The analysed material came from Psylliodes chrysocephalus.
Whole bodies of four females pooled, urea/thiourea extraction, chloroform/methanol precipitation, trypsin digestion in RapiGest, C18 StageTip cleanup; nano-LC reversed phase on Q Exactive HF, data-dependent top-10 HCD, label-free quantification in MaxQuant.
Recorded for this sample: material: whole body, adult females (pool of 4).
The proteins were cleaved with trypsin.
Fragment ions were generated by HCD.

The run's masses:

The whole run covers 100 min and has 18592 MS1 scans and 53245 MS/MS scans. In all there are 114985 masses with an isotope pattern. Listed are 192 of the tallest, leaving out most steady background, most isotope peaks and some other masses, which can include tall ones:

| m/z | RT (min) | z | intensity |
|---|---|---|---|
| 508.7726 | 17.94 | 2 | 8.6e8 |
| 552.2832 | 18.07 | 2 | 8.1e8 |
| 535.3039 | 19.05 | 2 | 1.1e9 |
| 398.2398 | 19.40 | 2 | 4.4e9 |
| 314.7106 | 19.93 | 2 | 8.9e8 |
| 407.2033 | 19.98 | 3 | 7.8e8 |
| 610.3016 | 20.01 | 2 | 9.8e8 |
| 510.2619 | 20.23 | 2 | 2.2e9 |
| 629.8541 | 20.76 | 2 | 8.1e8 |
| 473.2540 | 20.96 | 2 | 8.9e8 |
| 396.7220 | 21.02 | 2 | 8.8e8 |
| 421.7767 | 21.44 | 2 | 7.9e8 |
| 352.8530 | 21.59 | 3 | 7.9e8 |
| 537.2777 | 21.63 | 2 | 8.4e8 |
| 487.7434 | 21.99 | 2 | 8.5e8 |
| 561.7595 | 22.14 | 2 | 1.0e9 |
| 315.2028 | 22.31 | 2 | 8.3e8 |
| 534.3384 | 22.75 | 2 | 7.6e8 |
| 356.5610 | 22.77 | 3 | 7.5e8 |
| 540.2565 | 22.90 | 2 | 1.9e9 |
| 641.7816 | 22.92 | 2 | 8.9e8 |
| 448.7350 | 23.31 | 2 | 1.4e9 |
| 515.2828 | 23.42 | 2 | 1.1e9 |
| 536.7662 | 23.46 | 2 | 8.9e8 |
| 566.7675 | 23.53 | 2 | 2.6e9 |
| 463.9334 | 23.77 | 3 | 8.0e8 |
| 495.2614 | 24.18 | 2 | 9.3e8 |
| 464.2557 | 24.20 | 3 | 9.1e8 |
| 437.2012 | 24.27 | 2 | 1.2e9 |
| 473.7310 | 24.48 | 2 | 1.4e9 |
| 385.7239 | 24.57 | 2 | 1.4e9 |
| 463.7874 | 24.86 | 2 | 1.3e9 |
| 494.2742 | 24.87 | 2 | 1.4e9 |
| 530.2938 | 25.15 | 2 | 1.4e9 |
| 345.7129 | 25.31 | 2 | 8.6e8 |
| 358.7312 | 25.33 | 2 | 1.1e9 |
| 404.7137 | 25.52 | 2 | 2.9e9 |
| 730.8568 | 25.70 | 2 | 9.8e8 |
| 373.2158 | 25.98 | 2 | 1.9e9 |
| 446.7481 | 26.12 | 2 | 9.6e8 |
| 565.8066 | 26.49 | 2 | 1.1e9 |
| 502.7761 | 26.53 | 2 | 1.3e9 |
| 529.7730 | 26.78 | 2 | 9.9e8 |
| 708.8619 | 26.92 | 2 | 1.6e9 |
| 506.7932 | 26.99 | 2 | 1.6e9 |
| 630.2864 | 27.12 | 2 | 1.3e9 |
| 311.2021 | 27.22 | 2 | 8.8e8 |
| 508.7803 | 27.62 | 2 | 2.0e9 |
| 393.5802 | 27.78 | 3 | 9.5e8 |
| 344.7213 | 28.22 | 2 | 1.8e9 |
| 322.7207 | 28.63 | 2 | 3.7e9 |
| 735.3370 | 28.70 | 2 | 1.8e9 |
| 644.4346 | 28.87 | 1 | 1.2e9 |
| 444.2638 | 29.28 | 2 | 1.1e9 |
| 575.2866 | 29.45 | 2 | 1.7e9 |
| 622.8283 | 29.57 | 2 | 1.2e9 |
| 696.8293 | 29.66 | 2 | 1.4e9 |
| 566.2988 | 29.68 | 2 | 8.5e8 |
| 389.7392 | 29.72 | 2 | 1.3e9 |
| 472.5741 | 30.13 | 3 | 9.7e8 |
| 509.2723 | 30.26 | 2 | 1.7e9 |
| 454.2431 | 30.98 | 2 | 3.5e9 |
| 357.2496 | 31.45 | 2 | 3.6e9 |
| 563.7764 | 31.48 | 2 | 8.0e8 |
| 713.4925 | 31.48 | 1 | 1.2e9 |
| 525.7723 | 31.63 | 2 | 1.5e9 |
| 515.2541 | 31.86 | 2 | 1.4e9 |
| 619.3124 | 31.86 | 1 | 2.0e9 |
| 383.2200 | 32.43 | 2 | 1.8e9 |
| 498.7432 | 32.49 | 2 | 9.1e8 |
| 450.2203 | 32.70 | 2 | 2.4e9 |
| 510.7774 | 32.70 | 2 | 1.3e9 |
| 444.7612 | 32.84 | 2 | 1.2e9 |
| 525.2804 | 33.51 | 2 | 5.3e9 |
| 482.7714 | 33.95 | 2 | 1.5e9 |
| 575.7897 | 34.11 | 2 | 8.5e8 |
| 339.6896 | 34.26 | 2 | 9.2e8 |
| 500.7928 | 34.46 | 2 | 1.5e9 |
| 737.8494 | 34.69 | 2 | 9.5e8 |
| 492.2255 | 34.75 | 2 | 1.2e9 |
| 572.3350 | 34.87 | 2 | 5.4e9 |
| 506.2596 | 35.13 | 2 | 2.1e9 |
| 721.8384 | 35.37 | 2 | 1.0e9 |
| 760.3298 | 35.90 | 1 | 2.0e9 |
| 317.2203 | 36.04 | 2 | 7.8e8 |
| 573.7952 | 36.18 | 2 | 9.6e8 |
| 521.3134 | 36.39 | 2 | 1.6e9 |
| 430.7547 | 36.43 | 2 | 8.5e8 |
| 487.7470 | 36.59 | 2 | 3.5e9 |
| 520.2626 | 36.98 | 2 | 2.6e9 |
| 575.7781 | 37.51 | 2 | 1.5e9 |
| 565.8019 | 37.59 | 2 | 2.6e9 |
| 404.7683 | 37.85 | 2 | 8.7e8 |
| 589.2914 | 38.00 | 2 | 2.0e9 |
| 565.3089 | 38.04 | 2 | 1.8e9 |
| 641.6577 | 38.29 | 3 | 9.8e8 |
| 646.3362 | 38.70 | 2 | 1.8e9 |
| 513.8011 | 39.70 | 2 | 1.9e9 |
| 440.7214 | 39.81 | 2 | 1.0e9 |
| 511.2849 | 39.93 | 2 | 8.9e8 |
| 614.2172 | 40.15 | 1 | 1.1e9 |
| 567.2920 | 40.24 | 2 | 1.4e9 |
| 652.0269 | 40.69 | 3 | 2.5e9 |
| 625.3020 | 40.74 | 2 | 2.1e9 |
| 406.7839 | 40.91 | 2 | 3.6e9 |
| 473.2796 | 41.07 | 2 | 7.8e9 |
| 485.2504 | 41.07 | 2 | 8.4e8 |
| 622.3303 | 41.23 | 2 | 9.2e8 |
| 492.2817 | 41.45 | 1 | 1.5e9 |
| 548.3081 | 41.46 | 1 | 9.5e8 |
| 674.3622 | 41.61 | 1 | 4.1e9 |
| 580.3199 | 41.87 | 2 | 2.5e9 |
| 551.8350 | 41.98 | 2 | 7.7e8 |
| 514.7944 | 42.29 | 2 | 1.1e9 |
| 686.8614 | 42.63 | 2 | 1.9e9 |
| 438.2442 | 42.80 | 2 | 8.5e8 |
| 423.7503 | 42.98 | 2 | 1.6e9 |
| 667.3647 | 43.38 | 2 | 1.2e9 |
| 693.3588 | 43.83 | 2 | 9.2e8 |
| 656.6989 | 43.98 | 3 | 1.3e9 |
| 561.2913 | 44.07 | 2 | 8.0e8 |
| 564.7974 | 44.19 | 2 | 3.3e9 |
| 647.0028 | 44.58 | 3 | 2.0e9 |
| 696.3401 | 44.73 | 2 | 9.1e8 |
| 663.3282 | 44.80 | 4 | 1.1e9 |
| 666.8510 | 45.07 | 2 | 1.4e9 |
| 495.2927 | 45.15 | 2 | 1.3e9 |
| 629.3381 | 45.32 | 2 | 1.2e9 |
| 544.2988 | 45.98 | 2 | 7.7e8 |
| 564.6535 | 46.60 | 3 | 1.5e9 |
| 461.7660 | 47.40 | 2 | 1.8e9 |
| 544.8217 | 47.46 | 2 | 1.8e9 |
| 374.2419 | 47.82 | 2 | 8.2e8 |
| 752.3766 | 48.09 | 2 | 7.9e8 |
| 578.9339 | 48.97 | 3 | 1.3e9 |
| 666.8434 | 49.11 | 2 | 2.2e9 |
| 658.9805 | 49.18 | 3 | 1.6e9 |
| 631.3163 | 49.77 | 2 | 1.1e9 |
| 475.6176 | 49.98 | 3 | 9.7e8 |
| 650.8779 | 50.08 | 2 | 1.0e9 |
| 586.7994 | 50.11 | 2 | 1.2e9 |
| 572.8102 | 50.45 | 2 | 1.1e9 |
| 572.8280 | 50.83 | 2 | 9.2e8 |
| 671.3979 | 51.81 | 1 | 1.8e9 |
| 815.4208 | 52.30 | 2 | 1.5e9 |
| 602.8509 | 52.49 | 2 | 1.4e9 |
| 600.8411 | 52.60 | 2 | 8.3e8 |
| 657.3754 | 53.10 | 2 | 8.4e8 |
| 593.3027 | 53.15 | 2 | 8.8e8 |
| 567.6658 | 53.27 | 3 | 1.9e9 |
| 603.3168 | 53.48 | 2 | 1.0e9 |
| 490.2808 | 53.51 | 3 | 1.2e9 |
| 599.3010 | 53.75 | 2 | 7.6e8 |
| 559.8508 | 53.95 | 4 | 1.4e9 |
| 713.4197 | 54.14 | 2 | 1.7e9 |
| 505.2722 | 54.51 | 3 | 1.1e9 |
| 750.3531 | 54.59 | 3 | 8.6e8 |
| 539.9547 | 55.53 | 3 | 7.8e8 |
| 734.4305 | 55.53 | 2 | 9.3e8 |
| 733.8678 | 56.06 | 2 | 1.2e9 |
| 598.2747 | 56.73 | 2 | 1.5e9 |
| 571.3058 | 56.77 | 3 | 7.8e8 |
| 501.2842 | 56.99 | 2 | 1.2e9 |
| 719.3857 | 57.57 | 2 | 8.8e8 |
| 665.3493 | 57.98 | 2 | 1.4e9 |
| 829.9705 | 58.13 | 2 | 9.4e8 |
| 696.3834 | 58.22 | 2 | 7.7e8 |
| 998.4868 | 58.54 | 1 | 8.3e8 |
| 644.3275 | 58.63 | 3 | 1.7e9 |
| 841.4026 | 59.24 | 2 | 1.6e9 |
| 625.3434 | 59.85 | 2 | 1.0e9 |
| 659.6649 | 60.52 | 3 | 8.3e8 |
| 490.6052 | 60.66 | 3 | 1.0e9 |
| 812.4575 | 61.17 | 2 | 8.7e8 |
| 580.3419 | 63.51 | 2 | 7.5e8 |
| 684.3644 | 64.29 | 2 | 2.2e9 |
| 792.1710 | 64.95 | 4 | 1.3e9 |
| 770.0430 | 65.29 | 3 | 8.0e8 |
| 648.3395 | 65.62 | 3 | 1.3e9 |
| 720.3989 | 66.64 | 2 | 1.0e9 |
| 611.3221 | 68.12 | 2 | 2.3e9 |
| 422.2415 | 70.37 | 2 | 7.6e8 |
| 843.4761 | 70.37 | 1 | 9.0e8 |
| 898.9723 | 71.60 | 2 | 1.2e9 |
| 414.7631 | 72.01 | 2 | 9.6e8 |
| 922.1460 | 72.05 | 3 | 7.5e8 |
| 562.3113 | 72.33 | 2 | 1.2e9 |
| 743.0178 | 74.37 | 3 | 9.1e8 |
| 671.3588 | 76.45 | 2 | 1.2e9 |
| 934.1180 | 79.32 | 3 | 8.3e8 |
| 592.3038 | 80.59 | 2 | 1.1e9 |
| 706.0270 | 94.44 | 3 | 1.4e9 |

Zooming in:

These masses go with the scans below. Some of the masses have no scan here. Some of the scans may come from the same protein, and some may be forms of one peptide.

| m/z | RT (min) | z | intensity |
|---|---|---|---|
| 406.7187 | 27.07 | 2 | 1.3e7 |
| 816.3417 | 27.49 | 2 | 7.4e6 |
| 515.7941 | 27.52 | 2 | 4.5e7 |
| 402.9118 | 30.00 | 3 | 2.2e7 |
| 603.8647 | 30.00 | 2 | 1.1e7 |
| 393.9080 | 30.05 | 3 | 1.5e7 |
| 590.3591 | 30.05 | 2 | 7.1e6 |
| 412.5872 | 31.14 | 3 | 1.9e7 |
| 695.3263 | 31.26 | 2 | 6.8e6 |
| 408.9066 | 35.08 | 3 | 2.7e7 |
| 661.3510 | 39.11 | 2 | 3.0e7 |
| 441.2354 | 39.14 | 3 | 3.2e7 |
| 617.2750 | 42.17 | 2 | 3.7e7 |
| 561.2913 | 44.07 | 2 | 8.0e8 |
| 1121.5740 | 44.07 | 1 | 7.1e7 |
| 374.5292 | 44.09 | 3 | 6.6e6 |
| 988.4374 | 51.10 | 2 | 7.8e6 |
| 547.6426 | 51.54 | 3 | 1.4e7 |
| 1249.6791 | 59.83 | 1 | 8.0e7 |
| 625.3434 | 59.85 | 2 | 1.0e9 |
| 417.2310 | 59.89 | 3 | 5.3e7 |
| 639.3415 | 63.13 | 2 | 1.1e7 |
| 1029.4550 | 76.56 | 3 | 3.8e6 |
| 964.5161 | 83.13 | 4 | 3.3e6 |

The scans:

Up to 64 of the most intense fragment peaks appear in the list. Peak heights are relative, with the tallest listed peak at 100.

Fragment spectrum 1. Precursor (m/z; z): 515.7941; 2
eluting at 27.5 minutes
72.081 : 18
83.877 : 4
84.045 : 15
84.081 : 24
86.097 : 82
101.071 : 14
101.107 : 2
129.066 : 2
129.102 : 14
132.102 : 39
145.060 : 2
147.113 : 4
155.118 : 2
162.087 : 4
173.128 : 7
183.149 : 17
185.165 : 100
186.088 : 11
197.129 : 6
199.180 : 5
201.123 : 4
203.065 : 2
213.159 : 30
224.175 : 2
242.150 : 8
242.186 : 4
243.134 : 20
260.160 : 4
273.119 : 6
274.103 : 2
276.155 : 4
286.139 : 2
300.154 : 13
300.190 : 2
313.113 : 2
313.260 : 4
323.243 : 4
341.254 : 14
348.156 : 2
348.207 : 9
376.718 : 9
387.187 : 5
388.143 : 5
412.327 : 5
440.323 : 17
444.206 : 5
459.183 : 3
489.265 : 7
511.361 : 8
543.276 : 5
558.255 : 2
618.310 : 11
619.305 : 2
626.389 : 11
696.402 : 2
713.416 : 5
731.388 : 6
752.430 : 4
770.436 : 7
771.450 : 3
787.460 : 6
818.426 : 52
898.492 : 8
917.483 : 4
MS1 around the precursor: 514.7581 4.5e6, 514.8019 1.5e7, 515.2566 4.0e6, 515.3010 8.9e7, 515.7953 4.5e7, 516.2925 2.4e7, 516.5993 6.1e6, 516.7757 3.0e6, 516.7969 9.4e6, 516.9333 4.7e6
Ranked matches: {"LVSIENVEK": "high, 99%"}
Protein: C-type lectin domain-containing protein (PSYICH_LOCUS13217, A0A9P0D2A9)
Labelled peaks: 72.081 immonium V; 84.045 immonium E-18; 84.081 immonium K-17; 86.097 immonium L/I; 101.107 immonium K; 129.102 y(1)-18; 147.113 y(1); 173.128 int SI-28; 185.165 a(2); 201.123 int SI; 213.159 b(2); 243.134 int IE; 276.155 y(2); 300.190 b(3); 444.206 int SIEN; 489.265 y(4); 618.310 y(5); 731.388 y(6); 818.426 y(7); 917.483 y(8)

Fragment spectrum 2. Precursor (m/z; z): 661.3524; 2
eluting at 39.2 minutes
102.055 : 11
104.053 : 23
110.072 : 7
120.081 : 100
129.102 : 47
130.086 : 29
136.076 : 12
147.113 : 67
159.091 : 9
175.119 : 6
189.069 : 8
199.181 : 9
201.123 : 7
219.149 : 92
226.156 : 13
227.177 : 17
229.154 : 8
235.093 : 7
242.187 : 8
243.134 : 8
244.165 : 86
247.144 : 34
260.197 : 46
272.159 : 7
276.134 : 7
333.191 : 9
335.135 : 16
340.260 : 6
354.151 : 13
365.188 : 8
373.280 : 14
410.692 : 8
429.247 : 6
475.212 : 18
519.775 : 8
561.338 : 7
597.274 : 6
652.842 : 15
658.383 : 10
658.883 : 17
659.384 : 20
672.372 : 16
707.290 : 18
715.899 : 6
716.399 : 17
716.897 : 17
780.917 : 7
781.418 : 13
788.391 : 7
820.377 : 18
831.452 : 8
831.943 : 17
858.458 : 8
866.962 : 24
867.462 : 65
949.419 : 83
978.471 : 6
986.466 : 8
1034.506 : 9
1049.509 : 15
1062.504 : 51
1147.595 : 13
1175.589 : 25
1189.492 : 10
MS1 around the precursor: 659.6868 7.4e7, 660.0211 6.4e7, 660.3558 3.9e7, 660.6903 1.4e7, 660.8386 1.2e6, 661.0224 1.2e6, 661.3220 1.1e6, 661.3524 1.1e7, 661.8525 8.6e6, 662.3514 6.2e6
Ranked matches: {"RNEFC(+57.02)IEILK": "high, 99%"}
Protein: C-type lectin domain-containing protein (PSYICH_LOCUS13217, A0A9P0D2A9)
Labelled peaks: 102.055 immonium E; 120.081 immonium F; 129.102 y(1)-18; 130.086 y(1)-17; 147.113 y(1); 199.181 int IL-28; 227.177 int IL; 242.187 y(2)-18; 243.134 int IE; 260.197 y(2); 354.151 b(5)^2+; 373.280 y(3); 410.692 b(6)^2+; 475.212 b(7)^2+; 652.842 p-17^2+; 707.290 b(5); 820.377 b(6); 949.419 b(7); 1034.506 a(8); 1062.504 b(8); 1147.595 a(9); 1175.589 b(9)

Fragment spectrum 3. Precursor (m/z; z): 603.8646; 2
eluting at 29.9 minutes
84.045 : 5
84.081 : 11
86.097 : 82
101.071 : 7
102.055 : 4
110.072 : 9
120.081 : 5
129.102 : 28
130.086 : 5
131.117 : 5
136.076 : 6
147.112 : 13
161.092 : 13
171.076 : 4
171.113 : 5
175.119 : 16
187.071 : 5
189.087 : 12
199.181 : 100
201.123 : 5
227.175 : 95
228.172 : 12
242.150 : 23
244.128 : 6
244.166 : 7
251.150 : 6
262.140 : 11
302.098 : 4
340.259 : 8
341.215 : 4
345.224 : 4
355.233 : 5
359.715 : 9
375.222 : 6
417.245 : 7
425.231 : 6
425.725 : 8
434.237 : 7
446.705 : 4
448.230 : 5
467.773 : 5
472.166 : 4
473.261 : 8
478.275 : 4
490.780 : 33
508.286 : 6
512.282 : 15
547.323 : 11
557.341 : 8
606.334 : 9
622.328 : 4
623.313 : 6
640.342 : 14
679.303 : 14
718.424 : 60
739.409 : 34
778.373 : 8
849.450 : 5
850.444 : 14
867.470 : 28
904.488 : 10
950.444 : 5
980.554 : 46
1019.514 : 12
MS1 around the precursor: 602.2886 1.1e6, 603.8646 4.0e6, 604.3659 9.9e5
Ranked matches: {"LLLQVQHIS(+27.99)K": "fairly high, 90%"}
Protein: ADP/ATP translocase (PSYICH_LOCUS1589, A0A9P0G7R3)
Labelled peaks: 84.045 immonium Q-17; 84.081 immonium K-17; 86.097 immonium L/I; 101.071 immonium Q; 110.072 immonium H; 129.102 y(1)-18; 130.086 y(1)-17; 147.112 y(1); 199.181 a(2); 227.175 b(2); 242.150 int LQ; 244.128 y(2)-18; 251.150 int HI; 262.140 y(2); 340.259 b(3); 355.233 int LLQ; 375.222 y(3); 425.231 y(7)-18^2+; 425.725 y(7)-17^2+; 434.237 y(7)^2+; 478.275 int VQHI; 490.780 y(8)^2+; 512.282 y(4); 547.323 y(9)^2+; 622.328 y(5)-18; 623.313 y(5)-17; 640.342 y(5); 739.409 y(6); 849.450 y(7)-18; 850.444 y(7)-17; 867.470 y(7); 980.554 y(8)

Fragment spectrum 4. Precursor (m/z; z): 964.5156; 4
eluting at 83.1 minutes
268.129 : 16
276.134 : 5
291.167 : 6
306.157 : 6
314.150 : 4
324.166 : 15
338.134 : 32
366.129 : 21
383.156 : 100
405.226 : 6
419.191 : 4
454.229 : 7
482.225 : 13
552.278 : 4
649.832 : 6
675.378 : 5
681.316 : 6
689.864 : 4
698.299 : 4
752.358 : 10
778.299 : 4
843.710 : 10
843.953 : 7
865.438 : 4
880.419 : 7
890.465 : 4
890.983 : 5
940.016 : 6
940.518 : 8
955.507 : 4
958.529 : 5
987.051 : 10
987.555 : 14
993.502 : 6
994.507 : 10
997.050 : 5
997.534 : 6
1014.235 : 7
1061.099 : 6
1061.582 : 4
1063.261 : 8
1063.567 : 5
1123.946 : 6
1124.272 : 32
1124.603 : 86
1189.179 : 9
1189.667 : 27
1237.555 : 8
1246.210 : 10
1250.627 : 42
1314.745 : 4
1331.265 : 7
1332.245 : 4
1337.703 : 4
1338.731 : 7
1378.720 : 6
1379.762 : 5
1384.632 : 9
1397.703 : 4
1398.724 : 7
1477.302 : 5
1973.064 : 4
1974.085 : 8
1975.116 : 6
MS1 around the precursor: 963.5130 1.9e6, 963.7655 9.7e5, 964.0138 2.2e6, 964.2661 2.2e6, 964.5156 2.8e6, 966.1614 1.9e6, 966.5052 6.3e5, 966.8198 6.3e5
Ranked matches: not identified

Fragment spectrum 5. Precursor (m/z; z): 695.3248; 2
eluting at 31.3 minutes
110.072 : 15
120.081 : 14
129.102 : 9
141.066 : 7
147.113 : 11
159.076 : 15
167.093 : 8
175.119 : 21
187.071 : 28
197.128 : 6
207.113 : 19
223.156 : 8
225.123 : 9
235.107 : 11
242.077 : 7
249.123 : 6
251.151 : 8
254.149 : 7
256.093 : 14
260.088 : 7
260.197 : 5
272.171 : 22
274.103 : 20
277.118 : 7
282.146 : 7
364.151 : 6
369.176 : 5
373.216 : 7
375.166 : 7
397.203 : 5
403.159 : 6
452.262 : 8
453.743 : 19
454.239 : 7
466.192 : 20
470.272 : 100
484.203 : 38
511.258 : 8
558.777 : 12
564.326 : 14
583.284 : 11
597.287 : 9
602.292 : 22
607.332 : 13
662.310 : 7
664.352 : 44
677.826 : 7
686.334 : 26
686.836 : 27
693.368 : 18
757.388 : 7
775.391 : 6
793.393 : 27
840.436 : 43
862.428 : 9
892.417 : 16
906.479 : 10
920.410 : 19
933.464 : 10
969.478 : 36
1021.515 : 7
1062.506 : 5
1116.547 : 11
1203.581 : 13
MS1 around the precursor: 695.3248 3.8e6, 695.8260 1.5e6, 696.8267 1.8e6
Ranked matches: {"GESFEFENFKR": "high, 99%"}
Protein: C-type lectin domain-containing protein (PSYICH_LOCUS13217, A0A9P0D2A9)
Labelled peaks: 120.081 immonium F; 159.076 a(2); 175.119 y(1); 187.071 b(2); 256.093 b(3)-18; 274.103 b(3); 364.151 int ESF; 403.159 b(4)-18; 558.777 y(8)^2+; 564.326 y(4); 602.292 y(9)^2+; 693.368 y(5); 840.436 y(6); 969.478 y(7); 1116.547 y(8); 1203.581 y(9)

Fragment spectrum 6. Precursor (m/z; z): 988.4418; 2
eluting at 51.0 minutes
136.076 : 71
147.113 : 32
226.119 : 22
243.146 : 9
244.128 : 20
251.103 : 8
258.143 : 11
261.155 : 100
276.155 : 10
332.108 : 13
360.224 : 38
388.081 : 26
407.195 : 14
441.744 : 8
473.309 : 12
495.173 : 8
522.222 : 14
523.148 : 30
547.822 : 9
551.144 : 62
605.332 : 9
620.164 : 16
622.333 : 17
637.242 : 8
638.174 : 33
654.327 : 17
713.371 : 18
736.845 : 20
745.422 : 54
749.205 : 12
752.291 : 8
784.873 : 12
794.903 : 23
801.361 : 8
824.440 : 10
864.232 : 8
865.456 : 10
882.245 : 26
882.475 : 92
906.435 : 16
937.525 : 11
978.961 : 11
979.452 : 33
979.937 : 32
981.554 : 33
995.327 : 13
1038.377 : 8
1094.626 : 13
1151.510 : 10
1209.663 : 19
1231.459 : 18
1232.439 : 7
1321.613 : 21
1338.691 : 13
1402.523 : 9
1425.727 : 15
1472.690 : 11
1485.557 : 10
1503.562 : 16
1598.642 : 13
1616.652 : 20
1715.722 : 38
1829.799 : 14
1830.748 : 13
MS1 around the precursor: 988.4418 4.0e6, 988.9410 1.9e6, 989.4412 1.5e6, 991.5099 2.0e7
Ranked matches: {"C(+39.99)EDYSEDLVHGNTLVNK": "medium, 70%"}
Protein: C-type lectin domain-containing protein (PSYICH_LOCUS13217, A0A9P0D2A9), if the peptide is right
Labelled peaks: 136.076 immonium Y; 147.113 y(1); 243.146 y(2)-18; 244.128 y(2)-17; 251.103 int YS; 261.155 y(2); 332.108 int SED; 360.224 y(3); 388.081 b(3); 441.744 y(8)^2+; 473.309 y(4); 495.173 int EDYS; 523.148 a(4); 547.822 y(10)^2+; 551.144 b(4); 605.332 y(11)^2+; 620.164 b(5)-18; 638.174 b(5); 713.371 y(13)^2+; 745.422 y(7); 749.205 b(6)-18; 752.291 b(13)^2+; 794.903 y(14)^2+; 864.232 b(7)-18; 865.456 y(8)-17; 882.245 b(7); 882.475 y(8); 981.554 y(9); 995.327 b(8); 1094.626 y(10); 1209.663 y(11); 1231.459 b(10); 1338.691 y(12); 1402.523 b(12); 1425.727 y(13); 1485.557 b(13)-18; 1503.562 b(13); 1598.642 b(14)-18; 1616.652 b(14); 1715.722 b(15)

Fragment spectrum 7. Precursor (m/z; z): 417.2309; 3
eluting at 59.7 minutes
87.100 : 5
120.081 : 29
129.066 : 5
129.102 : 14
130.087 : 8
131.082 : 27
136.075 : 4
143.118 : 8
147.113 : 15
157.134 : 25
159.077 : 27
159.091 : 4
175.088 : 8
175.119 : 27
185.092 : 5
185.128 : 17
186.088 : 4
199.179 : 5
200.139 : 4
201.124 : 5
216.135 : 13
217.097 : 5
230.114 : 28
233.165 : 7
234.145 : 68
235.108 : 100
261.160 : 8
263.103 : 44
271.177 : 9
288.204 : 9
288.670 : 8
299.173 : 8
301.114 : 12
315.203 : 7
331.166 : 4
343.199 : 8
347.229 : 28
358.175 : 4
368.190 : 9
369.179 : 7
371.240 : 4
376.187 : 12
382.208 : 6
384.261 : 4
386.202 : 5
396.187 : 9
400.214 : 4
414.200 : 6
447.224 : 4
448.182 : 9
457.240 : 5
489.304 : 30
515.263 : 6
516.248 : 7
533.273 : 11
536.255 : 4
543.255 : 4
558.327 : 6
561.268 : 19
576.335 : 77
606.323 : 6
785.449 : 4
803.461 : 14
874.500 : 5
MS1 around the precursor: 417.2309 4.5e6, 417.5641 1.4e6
Ranked matches: {"DFLAGGISAAISK": "high, 99%"}
Protein: ADP/ATP translocase (PSYICH_LOCUS1589, A0A9P0G7R3)
Labelled peaks: 120.081 immonium F; 129.066 int AG; 129.102 y(1)-18; 130.087 y(1)-17; 131.082 int SA-28; 147.113 y(1); 157.134 int LA-28; 159.077 int SA; 185.128 int LA; 186.088 int AGG; 201.124 y(4)-17^2+; 216.135 y(2)-18; 230.114 int SAA; 233.165 int FL-28; 234.145 y(2); 235.108 a(2); 261.160 int FL; 263.103 b(2); 288.670 y(6)^2+; 299.173 int LAGG; 343.199 int ISAA; 347.229 y(3); 358.175 b(3)-18; 376.187 b(3); 447.224 b(4); 489.304 y(5); 533.273 a(6); 543.255 b(6)-18; 558.327 y(6)-18; 561.268 b(6); 576.335 y(6); 785.449 y(9)-18; 803.461 y(9); 874.500 y(10)

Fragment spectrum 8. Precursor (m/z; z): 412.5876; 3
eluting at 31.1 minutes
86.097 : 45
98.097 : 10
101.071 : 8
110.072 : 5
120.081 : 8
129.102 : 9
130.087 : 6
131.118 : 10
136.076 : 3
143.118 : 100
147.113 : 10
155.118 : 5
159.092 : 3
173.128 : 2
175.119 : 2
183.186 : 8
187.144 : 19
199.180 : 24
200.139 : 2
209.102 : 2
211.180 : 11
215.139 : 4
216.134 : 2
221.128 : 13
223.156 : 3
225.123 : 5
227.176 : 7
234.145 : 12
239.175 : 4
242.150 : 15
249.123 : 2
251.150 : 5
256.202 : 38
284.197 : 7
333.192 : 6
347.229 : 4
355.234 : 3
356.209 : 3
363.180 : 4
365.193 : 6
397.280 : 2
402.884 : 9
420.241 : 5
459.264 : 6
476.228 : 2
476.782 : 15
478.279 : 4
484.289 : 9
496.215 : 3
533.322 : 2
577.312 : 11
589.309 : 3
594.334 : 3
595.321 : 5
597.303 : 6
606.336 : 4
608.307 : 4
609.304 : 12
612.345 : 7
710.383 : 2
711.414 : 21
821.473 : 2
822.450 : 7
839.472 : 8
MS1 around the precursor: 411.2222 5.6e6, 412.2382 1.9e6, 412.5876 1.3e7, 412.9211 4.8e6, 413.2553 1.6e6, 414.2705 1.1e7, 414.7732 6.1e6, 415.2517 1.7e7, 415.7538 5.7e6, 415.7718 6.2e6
Ranked matches: {"(+57.02)-LLLQVQHISK": "fairly high, 85%"}
Protein: ADP/ATP translocase (PSYICH_LOCUS1589, A0A9P0G7R3)
Labelled peaks: 86.097 immonium L/I; 101.071 immonium Q; 110.072 immonium H; 129.102 y(1)-18; 130.087 y(1)-17; 143.118 a(1); 147.113 y(1); 199.180 int LL-28; 216.134 y(2)-18; 223.156 int HI-28; 227.176 int LL; 234.145 y(2); 242.150 int LQ; 251.150 int HI; 256.202 a(2); 284.197 b(2); 347.229 y(3); 355.234 int LLQ; 356.209 y(6)^2+; 365.193 int VQH; 397.280 b(3); 420.241 y(7)^2+; 476.782 y(8)^2+; 478.279 int VQHI; 484.289 y(4); 533.322 y(9)^2+; 594.334 y(5)-18; 595.321 y(5)-17; 612.345 y(5); 711.414 y(6); 822.450 y(7)-17; 839.472 y(7)

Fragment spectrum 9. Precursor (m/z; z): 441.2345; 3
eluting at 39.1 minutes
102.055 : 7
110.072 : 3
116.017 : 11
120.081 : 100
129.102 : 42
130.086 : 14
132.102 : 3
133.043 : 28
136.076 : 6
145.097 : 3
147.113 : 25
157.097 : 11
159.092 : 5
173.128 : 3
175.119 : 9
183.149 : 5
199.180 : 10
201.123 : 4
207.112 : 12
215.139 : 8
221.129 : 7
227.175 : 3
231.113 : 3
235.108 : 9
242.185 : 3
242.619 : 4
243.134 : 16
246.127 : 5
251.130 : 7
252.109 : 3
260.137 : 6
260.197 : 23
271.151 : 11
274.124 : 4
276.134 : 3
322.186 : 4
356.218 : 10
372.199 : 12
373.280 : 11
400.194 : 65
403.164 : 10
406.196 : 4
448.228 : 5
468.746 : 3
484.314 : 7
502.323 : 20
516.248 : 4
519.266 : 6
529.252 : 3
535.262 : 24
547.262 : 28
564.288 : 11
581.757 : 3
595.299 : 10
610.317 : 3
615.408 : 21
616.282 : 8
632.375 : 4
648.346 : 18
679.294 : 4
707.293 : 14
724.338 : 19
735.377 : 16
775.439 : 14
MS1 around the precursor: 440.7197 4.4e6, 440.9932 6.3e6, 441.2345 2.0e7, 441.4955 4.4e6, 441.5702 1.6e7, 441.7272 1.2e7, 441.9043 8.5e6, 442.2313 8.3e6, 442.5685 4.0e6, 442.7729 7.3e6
The same neutral mass as scan 2, at another charge and at about the same time. The peaks in common include scan 2's b(5), y(1), y(2) and y(3).
Ranked matches: {"RNEFC(+57.02)IEILK": "high, 99%"}
Protein: C-type lectin domain-containing protein (PSYICH_LOCUS13217, A0A9P0D2A9)
Labelled peaks: 102.055 immonium E; 120.081 immonium F; 129.102 y(1)-18; 130.086 y(1)-17; 133.043 immonium C(cam); 147.113 y(1); 199.180 int IL-28; 215.139 int IE-28; 227.175 int IL; 242.185 y(2)-18; 243.134 int IE; 246.127 int C(+57.02)I-28; 260.197 y(2); 271.151 b(2); 274.124 int C(+57.02)I; 356.218 int IEI; 372.199 a(3); 373.280 y(3); 400.194 b(3); 403.164 int C(+57.02)IE; 484.314 y(4)-18; 502.323 y(4); 516.248 int C(+57.02)IEI; 519.266 a(4); 529.252 b(4)-18; 547.262 b(4); 615.408 y(5); 679.294 a(5); 707.293 b(5); 775.439 y(6)

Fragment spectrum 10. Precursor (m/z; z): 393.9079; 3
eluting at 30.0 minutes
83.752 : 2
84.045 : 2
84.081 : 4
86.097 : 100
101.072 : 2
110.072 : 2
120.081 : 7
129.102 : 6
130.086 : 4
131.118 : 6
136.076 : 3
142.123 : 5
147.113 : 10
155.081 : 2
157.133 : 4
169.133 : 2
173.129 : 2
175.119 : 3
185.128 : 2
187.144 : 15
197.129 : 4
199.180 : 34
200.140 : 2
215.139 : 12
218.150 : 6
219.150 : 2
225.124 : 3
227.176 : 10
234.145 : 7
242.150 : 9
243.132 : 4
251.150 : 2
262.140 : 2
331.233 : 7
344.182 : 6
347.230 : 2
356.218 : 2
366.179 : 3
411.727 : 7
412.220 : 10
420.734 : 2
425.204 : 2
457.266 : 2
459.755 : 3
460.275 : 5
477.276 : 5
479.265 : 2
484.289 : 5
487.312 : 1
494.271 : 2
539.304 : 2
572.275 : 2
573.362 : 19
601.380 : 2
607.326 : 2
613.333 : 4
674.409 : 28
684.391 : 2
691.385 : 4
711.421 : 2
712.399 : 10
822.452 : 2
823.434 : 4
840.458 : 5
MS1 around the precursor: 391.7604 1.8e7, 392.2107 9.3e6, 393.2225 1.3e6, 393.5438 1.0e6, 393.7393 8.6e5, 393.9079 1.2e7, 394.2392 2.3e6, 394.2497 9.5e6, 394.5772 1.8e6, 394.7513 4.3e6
Compared with scan 8, the neutral mass is about 56.04 Da lighter. The peaks in common include that scan's y(1), y(2), y(3) and y(4).
Ranked matches: {"LLLQVQ(+0.98)HISK": "high, 98%"}
Protein: ADP/ATP translocase (PSYICH_LOCUS1589, A0A9P0G7R3)
Labelled peaks: 84.045 immonium Q-17; 84.081 immonium K-17; 86.097 immonium L/I; 101.072 immonium Q; 110.072 immonium H; 129.102 y(1)-18; 130.086 y(1)-17; 147.113 y(1); 199.180 a(2); 227.176 b(2); 234.145 y(2); 242.150 int LQ; 251.150 int HI; 347.230 y(3); 366.179 int VQ(+0.98)H; 411.727 y(7)-18^2+; 412.220 y(7)-17^2+; 420.734 y(7)^2+; 477.276 y(8)^2+; 479.265 int VQ(+0.98)HI; 484.289 y(4); 613.333 y(5); 712.399 y(6); 822.452 y(7)-18; 823.434 y(7)-17; 840.458 y(7)

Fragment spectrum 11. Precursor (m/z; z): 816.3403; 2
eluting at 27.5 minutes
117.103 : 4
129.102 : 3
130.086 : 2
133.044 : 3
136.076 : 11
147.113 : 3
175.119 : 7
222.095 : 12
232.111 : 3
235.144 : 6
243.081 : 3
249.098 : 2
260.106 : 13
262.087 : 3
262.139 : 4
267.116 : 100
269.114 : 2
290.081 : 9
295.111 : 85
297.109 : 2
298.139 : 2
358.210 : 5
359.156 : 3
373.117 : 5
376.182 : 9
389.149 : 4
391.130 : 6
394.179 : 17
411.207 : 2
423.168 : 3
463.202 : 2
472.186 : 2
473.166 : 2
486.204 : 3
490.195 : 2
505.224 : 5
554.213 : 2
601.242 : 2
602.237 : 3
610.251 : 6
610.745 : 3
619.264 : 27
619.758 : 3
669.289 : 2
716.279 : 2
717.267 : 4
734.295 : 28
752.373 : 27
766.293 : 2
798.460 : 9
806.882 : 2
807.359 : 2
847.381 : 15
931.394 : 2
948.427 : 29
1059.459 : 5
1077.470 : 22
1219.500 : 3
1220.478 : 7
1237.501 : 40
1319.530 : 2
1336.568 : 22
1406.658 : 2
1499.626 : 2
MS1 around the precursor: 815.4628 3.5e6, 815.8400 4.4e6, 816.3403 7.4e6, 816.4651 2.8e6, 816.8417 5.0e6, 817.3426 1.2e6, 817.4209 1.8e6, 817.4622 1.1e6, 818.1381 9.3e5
Ranked matches: {"MYVC(+57.02)ETIDNENDK isolated at M+1": "high, 99%"}
Protein: C-type lectin domain-containing protein (PSYICH_LOCUS13217, A0A9P0D2A9)
Labelled peaks: 129.102 y(1)-18; 130.086 y(1)-17; 133.044 immonium C(cam); 136.076 immonium Y; 147.113 y(1); 232.111 int VC(+57.02)-28; 260.106 int VC(+57.02); 262.087 int C(+57.02)E-28; 262.139 y(2); 267.116 a(2); 290.081 int C(+57.02)E; 295.111 b(2); 359.156 y(3)-17; 373.117 int C(+57.02)ET-18; 376.182 y(3); 389.149 int VC(+57.02)E; 391.130 int C(+57.02)ET; 394.179 b(3); 423.168 int YVC(+57.02); 490.195 int VC(+57.02)ET; 505.224 y(4); 554.213 b(4); 602.237 y(5)-17; 610.251 y(10)-18^2+; 610.745 y(10)-17^2+; 619.264 y(5); 716.279 y(6)-18; 717.267 y(6)-17; 734.295 y(6); 766.293 b(6)-18; 847.381 y(7); 931.394 y(8)-17; 948.427 y(8); 1059.459 y(9)-18; 1077.470 y(9); 1219.500 y(10)-18; 1220.478 y(10)-17; 1237.501 y(10); 1319.530 y(11)-17; 1336.568 y(11); 1499.626 y(12)

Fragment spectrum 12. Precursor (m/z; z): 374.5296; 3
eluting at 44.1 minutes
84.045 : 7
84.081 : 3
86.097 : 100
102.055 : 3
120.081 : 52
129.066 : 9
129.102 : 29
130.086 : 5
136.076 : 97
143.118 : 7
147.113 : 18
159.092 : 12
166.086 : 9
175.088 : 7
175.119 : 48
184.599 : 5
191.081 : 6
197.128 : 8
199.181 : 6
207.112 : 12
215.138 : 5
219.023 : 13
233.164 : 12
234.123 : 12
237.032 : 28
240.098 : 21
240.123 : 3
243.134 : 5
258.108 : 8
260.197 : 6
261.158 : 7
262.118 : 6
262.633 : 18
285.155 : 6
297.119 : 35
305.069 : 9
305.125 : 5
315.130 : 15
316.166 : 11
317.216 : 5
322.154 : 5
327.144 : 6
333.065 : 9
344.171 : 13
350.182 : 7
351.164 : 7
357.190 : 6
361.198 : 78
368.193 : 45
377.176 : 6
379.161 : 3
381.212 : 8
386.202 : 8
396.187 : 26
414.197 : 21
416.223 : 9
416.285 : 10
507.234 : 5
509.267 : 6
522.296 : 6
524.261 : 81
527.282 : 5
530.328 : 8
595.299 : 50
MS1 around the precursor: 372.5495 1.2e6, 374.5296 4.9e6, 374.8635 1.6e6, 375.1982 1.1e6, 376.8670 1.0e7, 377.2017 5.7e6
Ranked matches: {"EQGVLAYWR": "high, 99%"}
Protein: ADP/ATP translocase (PSYICH_LOCUS1589, A0A9P0G7R3)
Labelled peaks: 84.045 immonium E-18; 86.097 immonium L/I; 102.055 a(1); 136.076 immonium Y; 159.092 immonium W; 175.119 y(1); 240.098 b(2)-18; 258.108 b(2); 262.633 y(3)^2+; 285.155 int QGV; 297.119 b(3)-18; 315.130 b(3); 344.171 y(2)-17; 361.198 y(2); 386.202 a(4); 396.187 b(4)-18; 414.197 b(4); 507.234 y(3)-17; 509.267 b(5)-18; 524.261 y(3); 527.282 b(5); 595.299 y(4)

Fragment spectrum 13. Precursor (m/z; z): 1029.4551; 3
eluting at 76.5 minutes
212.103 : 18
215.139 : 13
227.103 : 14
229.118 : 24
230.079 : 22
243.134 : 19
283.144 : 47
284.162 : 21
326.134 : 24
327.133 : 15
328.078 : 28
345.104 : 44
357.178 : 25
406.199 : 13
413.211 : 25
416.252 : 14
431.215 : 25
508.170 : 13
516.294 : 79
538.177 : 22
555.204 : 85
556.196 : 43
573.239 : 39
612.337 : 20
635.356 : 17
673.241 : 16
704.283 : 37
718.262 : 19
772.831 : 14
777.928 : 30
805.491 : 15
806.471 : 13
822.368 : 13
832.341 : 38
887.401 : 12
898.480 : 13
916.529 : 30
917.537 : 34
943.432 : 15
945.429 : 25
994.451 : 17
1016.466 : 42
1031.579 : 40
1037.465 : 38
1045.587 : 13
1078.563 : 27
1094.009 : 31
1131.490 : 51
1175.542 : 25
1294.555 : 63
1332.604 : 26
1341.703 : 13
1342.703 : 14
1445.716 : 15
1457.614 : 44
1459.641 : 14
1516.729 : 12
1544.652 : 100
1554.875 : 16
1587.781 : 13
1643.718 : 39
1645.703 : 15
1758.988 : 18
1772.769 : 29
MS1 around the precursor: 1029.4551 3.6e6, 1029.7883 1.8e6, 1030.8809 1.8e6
Ranked matches: {"EVN(+0.98)NDYYLSTLEVSYYDALQMC(+57.02)HEK isolated at M+1": "medium, 80%", "EVNN(+0.98)DYYLSTLEVSYYDALQMC(+57.02)HEK isolated at M+1": "very low, 10%"}
Protein: C-type lectin domain-containing protein (PSYICH_LOCUS13217, A0A9P0D2A9)
Labelled peaks, taking the likeliest candidate: 215.139 int TL; 229.118 b(2); 230.079 int N(+0.98)N; 243.134 int LE; 326.134 b(3)-18; 327.133 int YY; 345.104 int N(+0.98)ND; 413.211 y(3); 431.215 int STLE; 508.170 int N(+0.98)NDY; 555.204 b(5)-18; 556.196 b(5)-17; 573.239 y(4); 704.283 y(5); 718.262 b(6)-18; 772.831 y(12)^2+; 822.368 y(13)^2+; 832.341 y(6); 943.432 y(15)^2+; 945.429 y(7); 1016.466 y(8); 1037.465 y(17)^2+; 1094.009 y(18)^2+; 1131.490 y(9); 1175.542 y(19)^2+; 1294.555 y(10); 1457.614 y(11); 1544.652 y(12); 1643.718 y(13); 1772.769 y(14)

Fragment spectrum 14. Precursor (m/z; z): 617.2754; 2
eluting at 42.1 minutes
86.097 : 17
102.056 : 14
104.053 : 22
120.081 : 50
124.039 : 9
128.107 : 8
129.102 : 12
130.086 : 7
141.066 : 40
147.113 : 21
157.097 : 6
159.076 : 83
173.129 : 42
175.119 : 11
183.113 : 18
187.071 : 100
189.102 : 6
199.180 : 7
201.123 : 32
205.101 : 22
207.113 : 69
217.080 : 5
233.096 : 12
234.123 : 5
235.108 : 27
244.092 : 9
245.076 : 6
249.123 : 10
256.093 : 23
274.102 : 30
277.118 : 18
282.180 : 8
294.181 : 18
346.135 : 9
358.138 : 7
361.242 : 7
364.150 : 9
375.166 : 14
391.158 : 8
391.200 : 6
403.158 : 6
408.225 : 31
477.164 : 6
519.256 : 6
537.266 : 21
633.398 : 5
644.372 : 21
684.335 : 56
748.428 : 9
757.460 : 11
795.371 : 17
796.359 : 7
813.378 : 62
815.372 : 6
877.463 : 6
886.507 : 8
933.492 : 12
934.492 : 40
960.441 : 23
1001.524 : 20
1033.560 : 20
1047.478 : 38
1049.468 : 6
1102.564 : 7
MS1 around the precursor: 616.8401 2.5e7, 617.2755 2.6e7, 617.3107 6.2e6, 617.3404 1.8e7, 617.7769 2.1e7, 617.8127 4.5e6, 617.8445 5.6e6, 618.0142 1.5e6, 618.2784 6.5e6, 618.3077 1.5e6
Compared with scan 5, the neutral mass is about 156.10 Da lighter. Shared peaks include that scan's b(2) and b(3). Moved by the same mass: scan 5's y(4) to 408.225 (y(3) here), y(5) to 537.266 (y(4) here), y(6) to 684.335 (y(5) here), y(7) to 813.378 (y(6) here), y(8) to 960.441 (y(7) here).
Ranked matches: {"GESFEFENFK": "high, 99%"}
Protein: C-type lectin domain-containing protein (PSYICH_LOCUS13217, A0A9P0D2A9)
Labelled peaks: 102.056 immonium E; 120.081 immonium F; 129.102 y(1)-18; 130.086 y(1)-17; 147.113 y(1); 159.076 a(2); 187.071 b(2); 207.113 int SF-28; 217.080 int ES; 235.108 int SF; 244.092 int EN; 249.123 int FE-28; 256.093 b(3)-18; 274.102 b(3); 277.118 int FE; 294.181 y(2); 364.150 int ESF; 391.158 int FEN; 391.200 y(3)-17; 403.158 b(4)-18; 408.225 y(3); 519.256 y(4)-18; 537.266 y(4); 684.335 y(5); 795.371 y(6)-18; 813.378 y(6); 960.441 y(7); 1047.478 y(8)
Probably mixed in: MTDEINEIIR [z=2] - 175.119 y(1); 233.096 b(2); 477.164 b(4); 644.372 y(5); 757.460 y(6); 1001.524 y(8)

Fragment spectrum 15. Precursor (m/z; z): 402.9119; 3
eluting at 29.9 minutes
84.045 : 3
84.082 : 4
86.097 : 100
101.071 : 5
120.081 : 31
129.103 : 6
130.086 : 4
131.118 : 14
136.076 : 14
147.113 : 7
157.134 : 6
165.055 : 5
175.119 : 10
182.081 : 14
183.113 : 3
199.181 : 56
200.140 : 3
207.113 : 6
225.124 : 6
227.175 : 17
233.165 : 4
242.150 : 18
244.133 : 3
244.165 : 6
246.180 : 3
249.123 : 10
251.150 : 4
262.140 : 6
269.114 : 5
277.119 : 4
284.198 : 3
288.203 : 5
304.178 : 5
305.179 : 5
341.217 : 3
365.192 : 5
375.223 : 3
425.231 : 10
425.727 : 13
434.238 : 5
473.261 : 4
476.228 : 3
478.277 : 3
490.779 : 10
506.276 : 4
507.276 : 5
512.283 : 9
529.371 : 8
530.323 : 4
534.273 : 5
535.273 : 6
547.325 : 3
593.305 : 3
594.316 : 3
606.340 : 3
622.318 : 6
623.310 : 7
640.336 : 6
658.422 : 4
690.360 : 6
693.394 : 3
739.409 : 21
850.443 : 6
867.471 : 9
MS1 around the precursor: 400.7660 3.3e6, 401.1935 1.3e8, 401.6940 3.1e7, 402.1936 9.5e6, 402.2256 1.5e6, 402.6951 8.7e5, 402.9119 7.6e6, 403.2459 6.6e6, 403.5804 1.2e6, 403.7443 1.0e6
Same neutral mass as scan 3, in a different charge state and at about the same time. The peaks in common include scan 3's y(3), y(4), y(5), y(6), y(7), y(7)^2+, y(8)^2+ and y(9)^2+.
Ranked matches: {"LLLQVQHIS(+27.99)K": "fairly high, 90%"}
Protein: ADP/ATP translocase (PSYICH_LOCUS1589, A0A9P0G7R3)
Labelled peaks: 84.045 immonium Q-17; 84.082 immonium K-17; 86.097 immonium L/I; 101.071 immonium Q; 129.103 y(1)-18; 130.086 y(1)-17; 147.113 y(1); 199.181 a(2); 227.175 b(2); 242.150 int LQ; 251.150 int HI; 262.140 y(2); 341.217 int LQV; 365.192 int VQH; 375.223 y(3); 425.231 y(7)-18^2+; 425.727 y(7)-17^2+; 434.238 y(7)^2+; 478.277 int VQHI; 490.779 y(8)^2+; 512.283 y(4); 547.325 y(9)^2+; 623.310 y(5)-17; 640.336 y(5); 739.409 y(6); 850.443 y(7)-17; 867.471 y(7)

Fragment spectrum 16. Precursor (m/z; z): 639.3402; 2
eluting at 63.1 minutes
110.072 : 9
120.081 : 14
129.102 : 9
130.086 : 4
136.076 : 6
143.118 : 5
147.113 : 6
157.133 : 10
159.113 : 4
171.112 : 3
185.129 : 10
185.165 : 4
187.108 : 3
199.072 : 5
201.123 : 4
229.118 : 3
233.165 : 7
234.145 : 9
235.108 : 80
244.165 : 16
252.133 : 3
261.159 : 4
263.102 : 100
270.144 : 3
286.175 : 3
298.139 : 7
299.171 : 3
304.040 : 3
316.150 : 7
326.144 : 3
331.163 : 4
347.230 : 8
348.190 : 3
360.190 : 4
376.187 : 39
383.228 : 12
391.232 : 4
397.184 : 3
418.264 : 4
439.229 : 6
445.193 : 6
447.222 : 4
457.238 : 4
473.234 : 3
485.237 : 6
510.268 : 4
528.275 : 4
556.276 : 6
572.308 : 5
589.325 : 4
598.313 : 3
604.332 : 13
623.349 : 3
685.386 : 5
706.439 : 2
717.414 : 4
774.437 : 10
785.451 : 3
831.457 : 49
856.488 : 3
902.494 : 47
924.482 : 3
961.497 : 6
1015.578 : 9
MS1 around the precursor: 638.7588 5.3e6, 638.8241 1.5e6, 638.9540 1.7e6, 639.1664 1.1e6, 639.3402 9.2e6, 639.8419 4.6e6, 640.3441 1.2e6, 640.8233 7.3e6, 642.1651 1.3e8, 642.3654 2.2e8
Relative to scan 7, the neutral mass is about 27.99 Da heavier. The peaks in common include scan 7's b(2), b(3), b(4), y(1), y(2) and y(3). Shifted by that mass: that scan's y(6) to 604.332, y(9) to 831.457, y(10) to 902.494.
Ranked matches: {"DFLAGGIS(+27.99)AAISK": "fairly high, 90%"}
Protein: ADP/ATP translocase (PSYICH_LOCUS1589, A0A9P0G7R3)
Labelled peaks: 120.081 immonium F; 129.102 y(1)-18; 130.086 y(1)-17; 143.118 int GI-28; 147.113 y(1); 157.133 int LA-28; 171.112 int GI; 185.129 int LA; 201.123 int IS; 229.118 int IS(+27.99); 233.165 int FL-28; 234.145 y(2); 235.108 a(2); 261.159 int FL; 263.102 b(2); 299.171 int LAGG; 347.230 y(3); 348.190 a(3); 376.187 b(3); 418.264 y(4); 447.222 b(4); 604.332 y(6); 717.414 y(7); 774.437 y(8); 831.457 y(9); 902.494 y(10); 1015.578 y(11)

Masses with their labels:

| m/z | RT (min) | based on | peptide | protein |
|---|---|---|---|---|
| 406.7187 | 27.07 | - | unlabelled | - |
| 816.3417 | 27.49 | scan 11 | MYVC(+57.02)ETIDNENDK isolated at M+1 | C-type lectin domain-containing protein (A0A9P0D2A9) |
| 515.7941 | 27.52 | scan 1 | LVSIENVEK | C-type lectin domain-containing protein (A0A9P0D2A9) |
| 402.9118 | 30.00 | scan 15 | LLLQVQHIS(+27.99)K | ADP/ATP translocase (A0A9P0G7R3) |
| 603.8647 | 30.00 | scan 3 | LLLQVQHIS(+27.99)K | ADP/ATP translocase (A0A9P0G7R3) |
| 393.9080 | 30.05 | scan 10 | LLLQVQ(+0.98)HISK | ADP/ATP translocase (A0A9P0G7R3) |
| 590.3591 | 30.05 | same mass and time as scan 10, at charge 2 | LLLQVQ(+0.98)HISK | ADP/ATP translocase (A0A9P0G7R3) |
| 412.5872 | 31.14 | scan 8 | (+57.02)-LLLQVQHISK | ADP/ATP translocase (A0A9P0G7R3) |
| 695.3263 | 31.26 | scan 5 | GESFEFENFKR | C-type lectin domain-containing protein (A0A9P0D2A9) |
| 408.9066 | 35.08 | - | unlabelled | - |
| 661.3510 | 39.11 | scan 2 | RNEFC(+57.02)IEILK | C-type lectin domain-containing protein (A0A9P0D2A9) |
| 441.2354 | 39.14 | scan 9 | RNEFC(+57.02)IEILK | C-type lectin domain-containing protein (A0A9P0D2A9) |
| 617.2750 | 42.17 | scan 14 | GESFEFENFK | C-type lectin domain-containing protein (A0A9P0D2A9) |
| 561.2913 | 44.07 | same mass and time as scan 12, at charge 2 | EQGVLAYWR | ADP/ATP translocase (A0A9P0G7R3) |
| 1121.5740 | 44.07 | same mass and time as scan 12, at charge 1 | EQGVLAYWR | ADP/ATP translocase (A0A9P0G7R3) |
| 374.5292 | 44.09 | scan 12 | EQGVLAYWR | ADP/ATP translocase (A0A9P0G7R3) |
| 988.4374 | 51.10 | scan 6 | C(+39.99)EDYSEDLVHGNTLVNK (uncertain) | C-type lectin domain-containing protein (A0A9P0D2A9), if the peptide is right |
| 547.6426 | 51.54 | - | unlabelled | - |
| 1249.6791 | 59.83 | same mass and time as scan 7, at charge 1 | DFLAGGISAAISK | ADP/ATP translocase (A0A9P0G7R3) |
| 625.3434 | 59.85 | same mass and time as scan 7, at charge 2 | DFLAGGISAAISK | ADP/ATP translocase (A0A9P0G7R3) |
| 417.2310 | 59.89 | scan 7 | DFLAGGISAAISK | ADP/ATP translocase (A0A9P0G7R3) |
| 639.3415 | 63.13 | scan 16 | DFLAGGIS(+27.99)AAISK | ADP/ATP translocase (A0A9P0G7R3) |
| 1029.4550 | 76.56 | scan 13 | EVN(+0.98)NDYYLSTLEVSYYDALQMC(+57.02)HEK isolated at M+1 (uncertain) | C-type lectin domain-containing protein (A0A9P0D2A9) |
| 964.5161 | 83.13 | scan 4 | unlabelled | - |

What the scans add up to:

- Scans 1, 2, 5, 9, 11, 13 and 14: 6 peptides of C-type lectin domain-containing protein (PSYICH_LOCUS13217, A0A9P0D2A9). These scans cover residues 34-58, 103-113, 202-210, 262-271 and 288-300 of its 302 residues. Scan 6 may belong here too.
- Scans 3, 7, 8, 10, 12, 15 and 16: 3 peptides of ADP/ATP translocase (PSYICH_LOCUS1589, A0A9P0G7R3). These scans cover residues 12-24, 35-44 and 65-73 of its 300 residues.